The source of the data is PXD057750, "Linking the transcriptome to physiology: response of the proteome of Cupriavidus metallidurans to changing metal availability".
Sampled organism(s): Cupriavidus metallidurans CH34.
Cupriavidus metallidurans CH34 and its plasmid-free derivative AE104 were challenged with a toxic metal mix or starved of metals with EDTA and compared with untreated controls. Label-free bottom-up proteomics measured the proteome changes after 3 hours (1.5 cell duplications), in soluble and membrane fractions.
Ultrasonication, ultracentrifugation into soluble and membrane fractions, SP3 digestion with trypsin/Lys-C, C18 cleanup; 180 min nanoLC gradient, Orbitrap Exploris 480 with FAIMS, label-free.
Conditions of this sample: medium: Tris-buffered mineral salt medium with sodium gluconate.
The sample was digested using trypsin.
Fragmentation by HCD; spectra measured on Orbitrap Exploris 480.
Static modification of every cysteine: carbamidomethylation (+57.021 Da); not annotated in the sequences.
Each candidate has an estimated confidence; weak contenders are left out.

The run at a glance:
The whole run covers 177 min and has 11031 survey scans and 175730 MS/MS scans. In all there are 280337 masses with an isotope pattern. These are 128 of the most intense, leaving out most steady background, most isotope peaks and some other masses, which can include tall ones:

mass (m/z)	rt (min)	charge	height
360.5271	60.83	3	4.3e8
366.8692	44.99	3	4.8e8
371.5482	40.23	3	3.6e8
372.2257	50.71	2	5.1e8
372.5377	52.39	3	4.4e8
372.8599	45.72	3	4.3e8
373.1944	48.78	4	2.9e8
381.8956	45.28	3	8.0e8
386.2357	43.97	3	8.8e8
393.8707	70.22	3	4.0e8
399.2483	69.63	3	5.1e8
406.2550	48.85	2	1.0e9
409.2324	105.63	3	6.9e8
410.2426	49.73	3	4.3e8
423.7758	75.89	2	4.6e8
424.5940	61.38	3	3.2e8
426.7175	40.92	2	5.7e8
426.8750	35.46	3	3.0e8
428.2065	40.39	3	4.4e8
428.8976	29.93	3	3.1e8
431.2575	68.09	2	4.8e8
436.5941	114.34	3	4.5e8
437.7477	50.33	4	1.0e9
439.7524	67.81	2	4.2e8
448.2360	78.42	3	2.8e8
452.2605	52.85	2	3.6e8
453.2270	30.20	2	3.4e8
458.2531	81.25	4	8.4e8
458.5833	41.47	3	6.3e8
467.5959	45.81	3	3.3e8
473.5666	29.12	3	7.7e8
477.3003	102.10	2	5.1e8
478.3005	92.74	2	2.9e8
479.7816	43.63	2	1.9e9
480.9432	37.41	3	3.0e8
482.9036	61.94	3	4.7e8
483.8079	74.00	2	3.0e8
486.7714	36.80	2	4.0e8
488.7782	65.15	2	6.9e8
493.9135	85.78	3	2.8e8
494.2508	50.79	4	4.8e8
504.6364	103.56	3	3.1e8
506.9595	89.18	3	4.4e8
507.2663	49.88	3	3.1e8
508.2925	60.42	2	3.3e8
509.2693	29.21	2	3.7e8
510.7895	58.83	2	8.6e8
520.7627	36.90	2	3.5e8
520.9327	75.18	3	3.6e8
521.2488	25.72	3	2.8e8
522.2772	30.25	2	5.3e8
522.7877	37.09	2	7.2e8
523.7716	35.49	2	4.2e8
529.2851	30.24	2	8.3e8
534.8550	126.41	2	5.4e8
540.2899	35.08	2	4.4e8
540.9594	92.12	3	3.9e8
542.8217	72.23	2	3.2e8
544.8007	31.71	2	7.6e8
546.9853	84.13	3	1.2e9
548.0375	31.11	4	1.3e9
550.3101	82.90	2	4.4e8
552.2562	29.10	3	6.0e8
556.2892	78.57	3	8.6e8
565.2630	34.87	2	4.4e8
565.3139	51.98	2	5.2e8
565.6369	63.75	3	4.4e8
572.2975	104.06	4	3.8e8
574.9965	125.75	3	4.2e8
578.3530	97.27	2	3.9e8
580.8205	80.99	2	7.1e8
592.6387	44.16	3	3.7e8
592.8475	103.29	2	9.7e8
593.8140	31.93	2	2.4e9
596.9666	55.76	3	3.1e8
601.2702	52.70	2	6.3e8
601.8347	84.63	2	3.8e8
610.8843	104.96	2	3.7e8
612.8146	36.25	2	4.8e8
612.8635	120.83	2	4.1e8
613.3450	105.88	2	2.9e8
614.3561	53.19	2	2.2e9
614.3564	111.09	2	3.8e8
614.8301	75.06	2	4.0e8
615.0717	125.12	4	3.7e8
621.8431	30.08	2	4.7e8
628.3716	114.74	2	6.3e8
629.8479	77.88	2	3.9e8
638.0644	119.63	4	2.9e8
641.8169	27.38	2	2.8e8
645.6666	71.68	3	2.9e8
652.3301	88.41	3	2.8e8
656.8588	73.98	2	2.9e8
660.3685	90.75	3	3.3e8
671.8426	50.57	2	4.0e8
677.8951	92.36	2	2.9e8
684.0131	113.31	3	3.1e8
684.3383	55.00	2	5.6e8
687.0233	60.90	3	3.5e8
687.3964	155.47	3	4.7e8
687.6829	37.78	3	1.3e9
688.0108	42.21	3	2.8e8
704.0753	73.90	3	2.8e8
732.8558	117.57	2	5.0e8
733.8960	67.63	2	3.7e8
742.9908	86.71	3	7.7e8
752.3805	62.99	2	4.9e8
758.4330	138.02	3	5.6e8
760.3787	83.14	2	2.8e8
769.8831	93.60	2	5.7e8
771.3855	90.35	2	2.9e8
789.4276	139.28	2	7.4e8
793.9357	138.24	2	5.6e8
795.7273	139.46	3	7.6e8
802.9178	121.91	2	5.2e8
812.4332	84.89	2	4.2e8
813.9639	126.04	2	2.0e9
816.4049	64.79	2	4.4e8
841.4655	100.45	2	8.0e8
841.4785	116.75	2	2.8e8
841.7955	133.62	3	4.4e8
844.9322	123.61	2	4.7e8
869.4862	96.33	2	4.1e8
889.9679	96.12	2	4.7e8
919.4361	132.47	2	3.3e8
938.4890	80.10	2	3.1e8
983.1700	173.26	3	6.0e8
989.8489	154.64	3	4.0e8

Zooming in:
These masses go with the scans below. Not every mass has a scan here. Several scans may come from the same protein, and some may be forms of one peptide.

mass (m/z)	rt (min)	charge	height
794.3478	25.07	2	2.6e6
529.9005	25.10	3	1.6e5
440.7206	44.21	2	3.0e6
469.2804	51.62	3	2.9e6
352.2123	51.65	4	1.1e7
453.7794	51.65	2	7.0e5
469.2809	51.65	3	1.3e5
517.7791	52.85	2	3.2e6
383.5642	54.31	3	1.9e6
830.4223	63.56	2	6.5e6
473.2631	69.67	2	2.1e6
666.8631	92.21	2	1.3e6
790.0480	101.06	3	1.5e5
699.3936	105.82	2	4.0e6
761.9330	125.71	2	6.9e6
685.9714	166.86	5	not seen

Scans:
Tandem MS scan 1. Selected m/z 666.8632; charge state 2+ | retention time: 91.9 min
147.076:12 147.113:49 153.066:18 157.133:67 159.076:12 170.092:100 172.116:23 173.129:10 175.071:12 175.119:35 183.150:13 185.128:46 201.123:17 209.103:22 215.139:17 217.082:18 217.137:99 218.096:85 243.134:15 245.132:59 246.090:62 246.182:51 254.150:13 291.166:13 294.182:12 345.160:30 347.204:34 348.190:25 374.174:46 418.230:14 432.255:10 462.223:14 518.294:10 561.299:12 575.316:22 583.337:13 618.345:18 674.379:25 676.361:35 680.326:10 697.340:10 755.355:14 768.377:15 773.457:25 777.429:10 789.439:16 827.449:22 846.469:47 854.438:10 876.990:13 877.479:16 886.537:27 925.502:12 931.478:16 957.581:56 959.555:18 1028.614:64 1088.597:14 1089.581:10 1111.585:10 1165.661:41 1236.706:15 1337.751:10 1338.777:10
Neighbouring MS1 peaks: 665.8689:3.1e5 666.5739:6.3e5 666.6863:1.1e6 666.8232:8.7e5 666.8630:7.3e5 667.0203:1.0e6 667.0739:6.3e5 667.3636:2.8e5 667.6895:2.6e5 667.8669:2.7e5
Matches:
1. MLEIGLTGGIGSGK (prob. 0.99)
From: Dephospho-CoA kinase (coaE, Q1LIP3)
Peak identities: 217.137 a2, 245.132 b2, 147.113 y1, 846.469 y10, 374.174 b3, 676.361 y8, 348.190 y4, 575.316 y7, 959.555 y11, 789.439 y9, 1088.597 y12, 291.166 y3, 518.294 y6, 1111.585 b12-H2O, 854.438 b9-H2O
Probably mixed in: NMVTGASTAHAAIVLVDATR/3 at m/z 666.69, with 175.119 y1, 246.090 b2, 345.160 b3, 347.204 y3, 561.299 y5, 674.379 y6, 773.457 y7, 886.537 y8, 1028.614 y10, 1236.706 y12, 1337.751 y13

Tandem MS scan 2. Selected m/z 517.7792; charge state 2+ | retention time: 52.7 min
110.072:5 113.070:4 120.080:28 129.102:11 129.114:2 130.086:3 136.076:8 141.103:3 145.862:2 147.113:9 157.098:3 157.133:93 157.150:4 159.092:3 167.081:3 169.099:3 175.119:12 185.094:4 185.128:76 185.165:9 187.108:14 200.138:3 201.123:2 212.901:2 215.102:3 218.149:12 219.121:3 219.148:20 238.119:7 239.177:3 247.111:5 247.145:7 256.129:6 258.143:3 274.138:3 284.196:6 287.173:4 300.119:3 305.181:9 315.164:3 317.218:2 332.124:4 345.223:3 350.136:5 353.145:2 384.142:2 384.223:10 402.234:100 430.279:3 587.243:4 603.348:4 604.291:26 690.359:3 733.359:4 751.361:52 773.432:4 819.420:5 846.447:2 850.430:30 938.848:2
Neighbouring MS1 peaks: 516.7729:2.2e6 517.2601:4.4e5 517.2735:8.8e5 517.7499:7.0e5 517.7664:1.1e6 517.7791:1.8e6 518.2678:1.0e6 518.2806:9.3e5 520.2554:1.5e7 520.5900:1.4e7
Matches:
1. ALVFSDPSAK (prob. 0.99)
From: Dephospho-CoA kinase (coaE, Q1LIP3)
Peak identities: 402.234 y4, 157.133 a2, 185.128 b2, 751.361 y7, 850.430 y8, 120.080 Imm-F, 604.291 y6, 219.148 int(VF-CO), 218.149 y2, 129.102 y1-H2O, 384.223 y4-H2O, 147.113 y1, 305.181 y3, 247.145 int(VF), 238.119 int(PSA-H2O), 256.129 int(PSA), 284.196 b3, 350.136 int(FSD), 332.124 int(FSD-H2O), 287.173 y3-H2O, 130.086 y1-NH3, 200.138 y2-H2O, 300.119 int(SDP), 201.123 y2-NH3

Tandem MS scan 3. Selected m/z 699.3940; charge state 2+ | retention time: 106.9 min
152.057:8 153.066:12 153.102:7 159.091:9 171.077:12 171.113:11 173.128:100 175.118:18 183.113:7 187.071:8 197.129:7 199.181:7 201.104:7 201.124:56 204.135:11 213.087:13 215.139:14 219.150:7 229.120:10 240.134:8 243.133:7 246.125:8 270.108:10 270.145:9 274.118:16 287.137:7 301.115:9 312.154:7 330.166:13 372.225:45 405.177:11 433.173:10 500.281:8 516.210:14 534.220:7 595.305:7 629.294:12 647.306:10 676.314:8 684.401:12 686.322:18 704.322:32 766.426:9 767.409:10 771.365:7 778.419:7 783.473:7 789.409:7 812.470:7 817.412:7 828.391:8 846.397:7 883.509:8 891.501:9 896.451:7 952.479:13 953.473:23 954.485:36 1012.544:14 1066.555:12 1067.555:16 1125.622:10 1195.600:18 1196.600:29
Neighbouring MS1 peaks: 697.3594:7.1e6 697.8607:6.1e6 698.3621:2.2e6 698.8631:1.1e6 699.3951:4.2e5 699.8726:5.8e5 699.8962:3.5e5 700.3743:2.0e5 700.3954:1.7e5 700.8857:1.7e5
Matches: none found

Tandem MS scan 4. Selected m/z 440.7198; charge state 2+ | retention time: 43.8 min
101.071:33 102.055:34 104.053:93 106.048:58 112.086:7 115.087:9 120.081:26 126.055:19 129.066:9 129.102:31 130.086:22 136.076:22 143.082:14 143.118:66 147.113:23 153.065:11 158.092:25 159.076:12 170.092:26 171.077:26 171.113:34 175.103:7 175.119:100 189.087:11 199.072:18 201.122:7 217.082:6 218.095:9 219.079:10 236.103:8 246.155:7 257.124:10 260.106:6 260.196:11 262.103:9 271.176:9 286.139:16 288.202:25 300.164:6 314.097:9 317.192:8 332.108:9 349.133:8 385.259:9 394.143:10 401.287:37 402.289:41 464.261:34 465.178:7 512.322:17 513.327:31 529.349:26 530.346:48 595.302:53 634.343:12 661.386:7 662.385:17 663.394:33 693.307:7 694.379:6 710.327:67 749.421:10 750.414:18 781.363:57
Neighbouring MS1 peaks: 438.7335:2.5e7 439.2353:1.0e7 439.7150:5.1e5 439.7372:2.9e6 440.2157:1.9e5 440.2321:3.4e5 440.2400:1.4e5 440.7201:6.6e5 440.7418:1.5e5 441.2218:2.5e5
Matches:
1. VADMFAAR (prob. 0.99)
From: Dephospho-CoA kinase (coaE, Q1LIP3)
Peak identities: 175.119 y1, 104.053 Imm-M, 710.327 y6, 143.118 a2, 781.363 y7, 595.302 y5, 171.113 b2, 464.261 y4, 120.081 Imm-F, 158.092 y1-NH3, 286.139 b3, 143.082 int(AA), 394.143 int(DMF), 115.087 int(AA-CO), 317.192 y3, 465.178 int(ADMF), 693.307 y6-NH3, 112.086 Imm-R-NH3, 246.155 y2, 300.164 y3-NH3

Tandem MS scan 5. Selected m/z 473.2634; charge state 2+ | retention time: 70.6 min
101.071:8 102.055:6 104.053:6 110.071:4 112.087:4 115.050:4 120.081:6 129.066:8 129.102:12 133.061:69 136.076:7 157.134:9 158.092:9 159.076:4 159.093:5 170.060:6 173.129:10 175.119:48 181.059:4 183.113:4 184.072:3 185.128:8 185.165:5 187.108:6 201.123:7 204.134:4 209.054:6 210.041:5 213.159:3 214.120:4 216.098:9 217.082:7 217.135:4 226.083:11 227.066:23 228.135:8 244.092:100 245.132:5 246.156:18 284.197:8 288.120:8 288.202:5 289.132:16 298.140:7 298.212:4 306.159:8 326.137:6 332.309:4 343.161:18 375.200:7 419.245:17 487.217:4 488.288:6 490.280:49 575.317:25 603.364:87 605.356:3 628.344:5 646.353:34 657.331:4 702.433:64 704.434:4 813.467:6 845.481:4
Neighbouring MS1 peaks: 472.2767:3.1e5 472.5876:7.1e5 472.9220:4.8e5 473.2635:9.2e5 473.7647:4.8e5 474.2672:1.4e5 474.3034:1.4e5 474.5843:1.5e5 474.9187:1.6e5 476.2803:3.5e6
Matches:
1. DQVLAIMR (prob. 0.99)
From: Dephospho-CoA kinase (coaE, Q1LIP3)
Peak identities: 244.092 b2, 603.364 y5, 702.433 y6, 490.280 y4, 175.119 y1, 227.066 b2-NH3, 343.161 b3, 419.245 y3, 289.132 y2-NH3, 226.083 b2-H2O, 157.134 int(LA-CO), 158.092 y1-NH3, 216.098 a2, 284.197 int(VLA), 185.128 int(LA), 228.135 int(QV), 306.159 y2, 101.071 Imm-Q, 326.137 b3-NH3, 104.053 Imm-M, 813.467 y7-NH3, 185.165 int(VL-CO), 245.132 int(IM), 112.087 Imm-R-NH3, 298.212 int(LAI), 217.135 int(IM-CO), 213.159 int(VL)

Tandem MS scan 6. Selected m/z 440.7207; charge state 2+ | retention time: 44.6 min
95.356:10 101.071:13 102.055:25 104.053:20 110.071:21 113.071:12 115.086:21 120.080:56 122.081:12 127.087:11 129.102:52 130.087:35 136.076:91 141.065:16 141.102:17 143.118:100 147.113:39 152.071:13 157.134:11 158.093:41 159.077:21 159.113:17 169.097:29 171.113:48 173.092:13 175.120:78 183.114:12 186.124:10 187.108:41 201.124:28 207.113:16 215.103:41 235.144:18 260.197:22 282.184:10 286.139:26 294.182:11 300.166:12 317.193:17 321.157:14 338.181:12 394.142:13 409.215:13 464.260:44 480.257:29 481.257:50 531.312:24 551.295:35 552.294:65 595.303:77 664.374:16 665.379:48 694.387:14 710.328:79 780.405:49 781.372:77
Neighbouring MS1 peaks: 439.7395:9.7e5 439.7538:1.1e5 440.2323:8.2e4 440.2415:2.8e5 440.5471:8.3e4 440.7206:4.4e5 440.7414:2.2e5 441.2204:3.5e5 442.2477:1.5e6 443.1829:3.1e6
The same precursor as scan 4. Shared peaks include scan 4's b2, b3, y1, y3, y4, y5, y6 and y7.
Matches:
1. VADMFAAR (prob. 0.99)
From: Dephospho-CoA kinase (coaE, Q1LIP3)
Peak identities: 143.118 a2, 710.328 y6, 175.120 y1, 595.303 y5, 781.372 y7, 120.080 Imm-F, 171.113 b2, 464.260 y4, 158.093 y1-NH3, 286.139 b3, 104.053 Imm-M, 317.193 y3, 394.142 int(DMF), 300.166 y3-NH3

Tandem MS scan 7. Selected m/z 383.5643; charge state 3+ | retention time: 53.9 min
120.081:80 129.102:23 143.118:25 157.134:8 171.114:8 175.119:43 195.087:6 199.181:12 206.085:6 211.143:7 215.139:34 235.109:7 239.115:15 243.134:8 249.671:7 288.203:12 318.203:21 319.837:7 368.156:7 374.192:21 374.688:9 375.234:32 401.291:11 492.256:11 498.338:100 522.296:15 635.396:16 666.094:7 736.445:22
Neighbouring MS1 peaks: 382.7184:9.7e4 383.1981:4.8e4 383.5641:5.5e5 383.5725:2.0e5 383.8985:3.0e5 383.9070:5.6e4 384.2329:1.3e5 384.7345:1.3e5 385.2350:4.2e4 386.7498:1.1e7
Matches:
1. LEGITHPLIR (prob. 0.99)
From: Dephospho-CoA kinase (coaE, Q1LIP3)
Peak identities: 498.338 y4, 175.119 y1, 215.139 a2, 143.118 int(GI-CO), 736.445 y6, 318.203 y5++, 635.396 y5, 239.115 int(TH), 288.203 y2, 401.291 y3, 243.134 b2, 171.114 int(GI), 211.143 int(PL), 249.671 y4++

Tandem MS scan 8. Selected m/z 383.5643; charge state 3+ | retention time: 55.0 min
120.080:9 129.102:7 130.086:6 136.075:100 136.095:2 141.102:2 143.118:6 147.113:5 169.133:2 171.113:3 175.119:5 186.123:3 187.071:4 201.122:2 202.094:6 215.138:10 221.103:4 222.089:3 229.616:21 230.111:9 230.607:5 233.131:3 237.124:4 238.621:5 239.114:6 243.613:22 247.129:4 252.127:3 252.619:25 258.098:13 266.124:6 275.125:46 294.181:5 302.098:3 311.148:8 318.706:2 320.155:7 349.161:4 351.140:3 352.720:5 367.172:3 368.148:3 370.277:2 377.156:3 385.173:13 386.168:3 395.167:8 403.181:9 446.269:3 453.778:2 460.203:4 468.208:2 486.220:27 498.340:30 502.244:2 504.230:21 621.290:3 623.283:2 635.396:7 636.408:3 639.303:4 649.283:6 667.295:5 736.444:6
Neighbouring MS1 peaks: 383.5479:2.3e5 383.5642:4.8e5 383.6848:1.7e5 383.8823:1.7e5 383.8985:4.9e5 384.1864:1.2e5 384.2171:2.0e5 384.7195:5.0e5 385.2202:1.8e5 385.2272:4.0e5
The same precursor as scan 7. The peaks in common include scan 7's y1, y4, y5 and y6.
Matches:
1. LEGITHPLIR (prob. 0.90)
From: Dephospho-CoA kinase (coaE, Q1LIP3)
Peak identities: 498.340 y4, 215.138 a2, 635.396 y5, 736.444 y6, 175.119 y1, 453.778 y8++

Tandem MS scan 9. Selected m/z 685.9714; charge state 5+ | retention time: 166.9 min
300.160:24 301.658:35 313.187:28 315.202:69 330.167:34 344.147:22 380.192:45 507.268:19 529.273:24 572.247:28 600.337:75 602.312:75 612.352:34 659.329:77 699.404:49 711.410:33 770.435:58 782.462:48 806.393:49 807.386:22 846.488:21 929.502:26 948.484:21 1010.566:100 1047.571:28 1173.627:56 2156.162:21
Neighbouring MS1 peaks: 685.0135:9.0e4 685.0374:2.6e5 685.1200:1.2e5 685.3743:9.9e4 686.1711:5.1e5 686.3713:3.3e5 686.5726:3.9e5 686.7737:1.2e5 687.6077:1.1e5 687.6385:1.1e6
Matches:
1. GAALIDTDLIAHEITAPGGPAIAPLVAAFGPGCLR (prob. 0.60)
2. another sequence or form (prob. 0.40)
From: Dephospho-CoA kinase (coaE, Q1LIP3), if the peptide is right
Peak identities: 659.329 y6, 602.312 y5, 1173.627 b12-H2O, 806.393 y7, 380.192 int(HEI), 301.658 y5++, 330.167 y6++, 313.187 b4, 948.484 y9

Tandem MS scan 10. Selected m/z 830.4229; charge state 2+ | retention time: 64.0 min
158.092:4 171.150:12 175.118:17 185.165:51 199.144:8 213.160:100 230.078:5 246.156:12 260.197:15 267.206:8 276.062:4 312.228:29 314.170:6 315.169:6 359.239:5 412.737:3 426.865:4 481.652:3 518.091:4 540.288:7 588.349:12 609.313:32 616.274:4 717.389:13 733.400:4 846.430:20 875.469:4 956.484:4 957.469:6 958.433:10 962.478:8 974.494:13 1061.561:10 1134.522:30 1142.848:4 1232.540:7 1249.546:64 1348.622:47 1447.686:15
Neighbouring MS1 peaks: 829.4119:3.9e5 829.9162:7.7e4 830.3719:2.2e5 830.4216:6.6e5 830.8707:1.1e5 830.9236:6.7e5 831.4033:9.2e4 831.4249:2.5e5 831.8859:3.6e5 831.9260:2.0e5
Matches:
1. VLVVDCQEETQIAR (prob. 0.99)
From: Dephospho-CoA kinase (coaE, Q1LIP3)
Peak identities: 213.160 b2, 1249.546 y10, 185.165 a2, 1348.622 y11, 1134.522 y9, 312.228 b3, 846.430 y7, 175.118 y1, 1447.686 y12, 974.494 y8, 717.389 y6, 171.150 int(VV-CO), 246.156 y2, 588.349 y5, 199.144 int(VV), 957.469 y8-NH3, 314.170 int(VVD), 359.239 y3, 956.484 y8-H2O, 616.274 y10-H2O++, 158.092 y1-NH3

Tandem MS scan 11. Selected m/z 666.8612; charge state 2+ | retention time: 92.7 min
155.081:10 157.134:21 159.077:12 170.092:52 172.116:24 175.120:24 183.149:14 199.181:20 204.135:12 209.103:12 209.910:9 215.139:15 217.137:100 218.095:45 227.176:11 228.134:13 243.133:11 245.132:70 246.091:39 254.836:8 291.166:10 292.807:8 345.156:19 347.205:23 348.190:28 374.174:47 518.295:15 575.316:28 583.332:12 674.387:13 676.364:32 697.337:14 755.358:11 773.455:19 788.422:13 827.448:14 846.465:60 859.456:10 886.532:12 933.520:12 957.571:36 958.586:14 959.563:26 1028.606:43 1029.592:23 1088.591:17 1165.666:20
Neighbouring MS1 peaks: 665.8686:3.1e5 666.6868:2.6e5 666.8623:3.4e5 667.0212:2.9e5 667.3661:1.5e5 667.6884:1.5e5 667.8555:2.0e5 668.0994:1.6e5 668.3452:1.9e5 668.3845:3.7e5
The same precursor as scan 1. Shared peaks include that scan's y3, y4, y6, y7, y8, y10, y11 and y12.
Matches:
1. MLEIGLTGGIGSGK (prob. 0.99)
From: Dephospho-CoA kinase (coaE, Q1LIP3)
Peak identities: 217.137 a2, 245.132 b2, 846.465 y10, 374.174 b3, 676.364 y8, 575.316 y7, 348.190 y4, 959.563 y11, 1088.591 y12, 215.139 int(LT), 518.295 y6, 228.134 int(GGI), 159.077 int(TG), 204.135 y2, 243.133 int(LE), 291.166 y3
Probably mixed in: NMVTGASTAHAAIVLVDATR/3 at m/z 666.69, with 175.120 y1, 246.091 b2, 347.205 y3, 674.387 y6, 773.455 y7, 886.532 y8, 957.571 y9, 1028.606 y10, 1165.666 y11

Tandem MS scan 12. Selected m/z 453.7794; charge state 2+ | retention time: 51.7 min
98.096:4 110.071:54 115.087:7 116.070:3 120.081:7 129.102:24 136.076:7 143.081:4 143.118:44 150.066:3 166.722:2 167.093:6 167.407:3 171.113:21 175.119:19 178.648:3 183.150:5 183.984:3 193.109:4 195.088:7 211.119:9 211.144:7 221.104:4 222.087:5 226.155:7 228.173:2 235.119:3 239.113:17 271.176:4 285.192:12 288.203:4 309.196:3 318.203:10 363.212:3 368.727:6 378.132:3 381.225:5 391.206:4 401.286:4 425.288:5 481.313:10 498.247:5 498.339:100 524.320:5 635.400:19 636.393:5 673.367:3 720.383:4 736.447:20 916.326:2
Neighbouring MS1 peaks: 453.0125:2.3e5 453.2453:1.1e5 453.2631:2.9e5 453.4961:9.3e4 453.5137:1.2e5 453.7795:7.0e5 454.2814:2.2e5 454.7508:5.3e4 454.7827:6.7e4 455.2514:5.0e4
Against scan 7, this peptide measures about 242.13 Da lighter. Recurring here: scan 7's y1, y2, y3, y4, y5, y5++ and y6.
Matches:
1. GITHPLIR (prob. 0.99)
From: Dephospho-CoA kinase (coaE, Q1LIP3)
Peak identities: 498.339 y4, 110.071 Imm-H, 143.118 a2, 171.113 b2, 736.447 y6, 175.119 y1, 635.400 y5, 239.113 int(TH), 318.203 y5++, 481.313 y4-NH3, 211.119 int(TH-CO), 211.144 int(PL), 368.727 y6++, 183.150 int(PL-CO), 221.104 int(TH-H2O), 401.286 y3, 391.206 b4-H2O, 271.176 y2-NH3, 288.203 y2, 235.119 int(HP)

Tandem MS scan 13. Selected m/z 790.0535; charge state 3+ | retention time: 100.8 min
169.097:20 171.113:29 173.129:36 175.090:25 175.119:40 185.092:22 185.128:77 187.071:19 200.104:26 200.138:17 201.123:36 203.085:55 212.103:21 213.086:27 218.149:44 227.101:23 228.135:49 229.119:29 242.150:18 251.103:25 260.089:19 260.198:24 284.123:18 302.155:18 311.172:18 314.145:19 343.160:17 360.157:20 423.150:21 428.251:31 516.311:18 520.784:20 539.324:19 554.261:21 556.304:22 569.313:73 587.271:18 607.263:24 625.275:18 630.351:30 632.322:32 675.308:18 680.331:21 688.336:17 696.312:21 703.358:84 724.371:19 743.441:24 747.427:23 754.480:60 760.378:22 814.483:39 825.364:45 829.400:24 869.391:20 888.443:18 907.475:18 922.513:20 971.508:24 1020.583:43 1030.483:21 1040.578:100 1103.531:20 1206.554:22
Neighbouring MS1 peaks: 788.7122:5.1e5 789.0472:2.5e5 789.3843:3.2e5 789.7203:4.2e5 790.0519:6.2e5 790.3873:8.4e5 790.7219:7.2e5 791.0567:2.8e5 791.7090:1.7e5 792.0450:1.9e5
Matches:
1. MAVADDLIDNDGPPEALNAQVAK picked at isotope +1 (prob. 0.85)
2. MAVADDLIDN[Deamidated]DGPPEALNAQVAK (prob. 0.05)
Deamidation and a 13C precursor both add about 1 Da.
From: Dephospho-CoA kinase (coaE, Q1LIP3)
Peak identities (top candidate): 1040.578 y10, 703.358 y14-H2O++, 569.313 y11++, 203.085 b2, 218.149 y2, 814.483 y8, 201.123 y2-NH3, 428.251 y4-NH3, 630.351 y6, 175.090 a2, 743.441 y7, 829.400 b8, 520.784 y10++, 314.145 int(NAQ), 516.311 y5, 242.150 int(AVA), 302.155 b3, 343.160 int(IDN), 200.138 y2-H2O

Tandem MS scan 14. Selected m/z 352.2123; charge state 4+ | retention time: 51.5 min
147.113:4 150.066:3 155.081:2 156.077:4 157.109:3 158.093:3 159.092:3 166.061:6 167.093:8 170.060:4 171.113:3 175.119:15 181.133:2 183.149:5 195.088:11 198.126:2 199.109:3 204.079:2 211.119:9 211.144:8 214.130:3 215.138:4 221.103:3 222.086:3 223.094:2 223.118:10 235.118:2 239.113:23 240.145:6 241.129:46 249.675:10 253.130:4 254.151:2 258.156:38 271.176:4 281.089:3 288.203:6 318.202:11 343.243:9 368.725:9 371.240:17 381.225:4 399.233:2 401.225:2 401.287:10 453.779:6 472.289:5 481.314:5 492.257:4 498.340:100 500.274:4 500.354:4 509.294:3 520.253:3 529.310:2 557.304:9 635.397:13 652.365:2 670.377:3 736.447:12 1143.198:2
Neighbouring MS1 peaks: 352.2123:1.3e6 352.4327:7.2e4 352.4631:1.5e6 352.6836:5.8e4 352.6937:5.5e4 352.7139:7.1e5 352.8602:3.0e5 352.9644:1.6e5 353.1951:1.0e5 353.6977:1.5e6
Relative to scan 7, this peptide measures about 257.15 Da heavier. Shared peaks include scan 7's y1, y2, y3, y4, y4++, y5, y5++ and y6.
Matches:
1. TRLEGITHPLIR (prob. 0.99)
From: Dephospho-CoA kinase (coaE, Q1LIP3)
Peak identities: 498.340 y4, 241.129 b2-NH3, 258.156 b2, 239.113 int(TH), 371.240 b3, 175.119 y1, 635.397 y5, 736.447 y6, 318.202 y5++, 401.287 y3, 249.675 y4++, 557.304 b5, 343.243 a3, 211.119 int(TH-CO), 368.725 y6++, 211.144 int(PL), 453.779 y8++, 240.145 b2-H2O, 288.203 y2, 481.314 y4-NH3, 183.149 int(PL-CO), 215.138 int(IT), 271.176 y2-NH3, 381.225 int(RLE-H2O), 171.113 int(GI), 509.294 y9-H2O++, 158.093 y1-NH3, 221.103 int(TH-H2O), 157.109 y1-H2O, 235.118 int(HP), 399.233 int(RLE), 529.310 a5

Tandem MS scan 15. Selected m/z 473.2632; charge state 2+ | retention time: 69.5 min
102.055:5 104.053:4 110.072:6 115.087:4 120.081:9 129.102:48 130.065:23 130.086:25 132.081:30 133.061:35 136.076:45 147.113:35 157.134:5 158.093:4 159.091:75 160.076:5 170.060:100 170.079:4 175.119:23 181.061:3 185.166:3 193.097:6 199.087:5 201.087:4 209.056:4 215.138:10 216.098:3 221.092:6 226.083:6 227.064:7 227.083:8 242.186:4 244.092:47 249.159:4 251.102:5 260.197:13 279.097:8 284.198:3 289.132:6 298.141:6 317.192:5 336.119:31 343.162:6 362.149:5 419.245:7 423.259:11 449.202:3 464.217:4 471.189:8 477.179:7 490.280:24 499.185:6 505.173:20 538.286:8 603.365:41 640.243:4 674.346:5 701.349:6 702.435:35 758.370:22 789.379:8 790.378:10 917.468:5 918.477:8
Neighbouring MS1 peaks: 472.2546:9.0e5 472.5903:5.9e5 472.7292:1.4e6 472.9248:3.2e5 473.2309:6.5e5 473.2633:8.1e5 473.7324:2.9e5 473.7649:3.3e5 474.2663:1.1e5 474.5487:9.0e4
Same precursor as scan 5. The peaks in common include scan 5's b2, b3, y1, y3, y4, y5 and y6.
Matches:
1. DQVLAIMR (prob. 0.99)
From: Dephospho-CoA kinase (coaE, Q1LIP3)
Peak identities: 244.092 b2, 603.365 y5, 702.435 y6, 490.280 y4, 175.119 y1, 227.064 b2-NH3, 419.245 y3, 289.132 y2-NH3, 343.162 b3, 226.083 b2-H2O, 104.053 Imm-M, 158.093 y1-NH3, 216.098 a2, 284.198 int(VLA)

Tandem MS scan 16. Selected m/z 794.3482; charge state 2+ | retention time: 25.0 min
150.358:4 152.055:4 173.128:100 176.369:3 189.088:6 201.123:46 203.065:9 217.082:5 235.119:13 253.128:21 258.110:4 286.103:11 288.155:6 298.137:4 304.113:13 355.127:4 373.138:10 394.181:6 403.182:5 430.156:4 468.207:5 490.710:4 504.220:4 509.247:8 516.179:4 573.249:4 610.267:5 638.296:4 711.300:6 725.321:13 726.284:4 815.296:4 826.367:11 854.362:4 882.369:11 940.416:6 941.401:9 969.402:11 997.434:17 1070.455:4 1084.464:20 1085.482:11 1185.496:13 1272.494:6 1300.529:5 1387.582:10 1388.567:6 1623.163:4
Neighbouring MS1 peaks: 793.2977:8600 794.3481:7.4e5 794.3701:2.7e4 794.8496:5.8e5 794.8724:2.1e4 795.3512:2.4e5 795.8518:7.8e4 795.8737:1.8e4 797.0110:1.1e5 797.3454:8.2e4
Matches:
1. SLSDTSGNTSENAAHP (prob. 0.99)
From: Dephospho-CoA kinase (coaE, Q1LIP3)
Peak identities: 173.128 a2, 201.123 b2, 253.128 y2, 1084.464 y11, 997.434 y10, 725.321 y7, 304.113 int(SDT), 235.119 y2-H2O, 826.367 y8, 286.103 int(SDT-H2O), 1387.582 y14, 203.065 int(SD), 509.247 y5, 288.155 b3, 394.181 int(NAAH), 189.088 int(TS), 940.416 y9, 1300.529 y13, 403.182 b4, 217.082 int(DT), 573.249 b6-H2O, 638.296 y6, 490.710 y10-NH3++

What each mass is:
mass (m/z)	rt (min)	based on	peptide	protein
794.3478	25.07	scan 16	SLSDTSGNTSENAAHP	coaE
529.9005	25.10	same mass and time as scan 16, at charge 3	SLSDTSGNTSENAAHP	coaE
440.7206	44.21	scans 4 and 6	VADMFAAR	coaE
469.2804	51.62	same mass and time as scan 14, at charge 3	TRLEGITHPLIR	coaE
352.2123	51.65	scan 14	TRLEGITHPLIR	coaE
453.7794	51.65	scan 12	GITHPLIR	coaE
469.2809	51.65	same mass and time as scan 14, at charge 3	TRLEGITHPLIR	coaE
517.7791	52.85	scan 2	ALVFSDPSAK	coaE
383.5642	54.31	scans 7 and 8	LEGITHPLIR	coaE
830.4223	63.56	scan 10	VLVVDCQEETQIAR	coaE
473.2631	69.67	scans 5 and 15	DQVLAIMR	coaE
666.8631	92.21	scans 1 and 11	MLEIGLTGGIGSGK	coaE
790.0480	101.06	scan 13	MAVADDLIDNDGPPEALNAQVAK picked at isotope +1	coaE
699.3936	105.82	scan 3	unlabelled	-
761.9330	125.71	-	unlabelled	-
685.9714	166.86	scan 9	GAALIDTDLIAHEITAPGGPAIAPLVAAFGPGCLR (uncertain)	coaE, if the peptide is right

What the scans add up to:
- Scans 1, 2, 4, 5, 6, 7, 8, 10, 11, 12, 13, 14, 15 and 16: 10 peptides of Dephospho-CoA kinase (coaE, Q1LIP3). These scans cover residues 1-14, 17-24, 71-92, 131-144, 154-161, 170-192 and 199-214 of its 214 residues. Scan 9 may belong here too.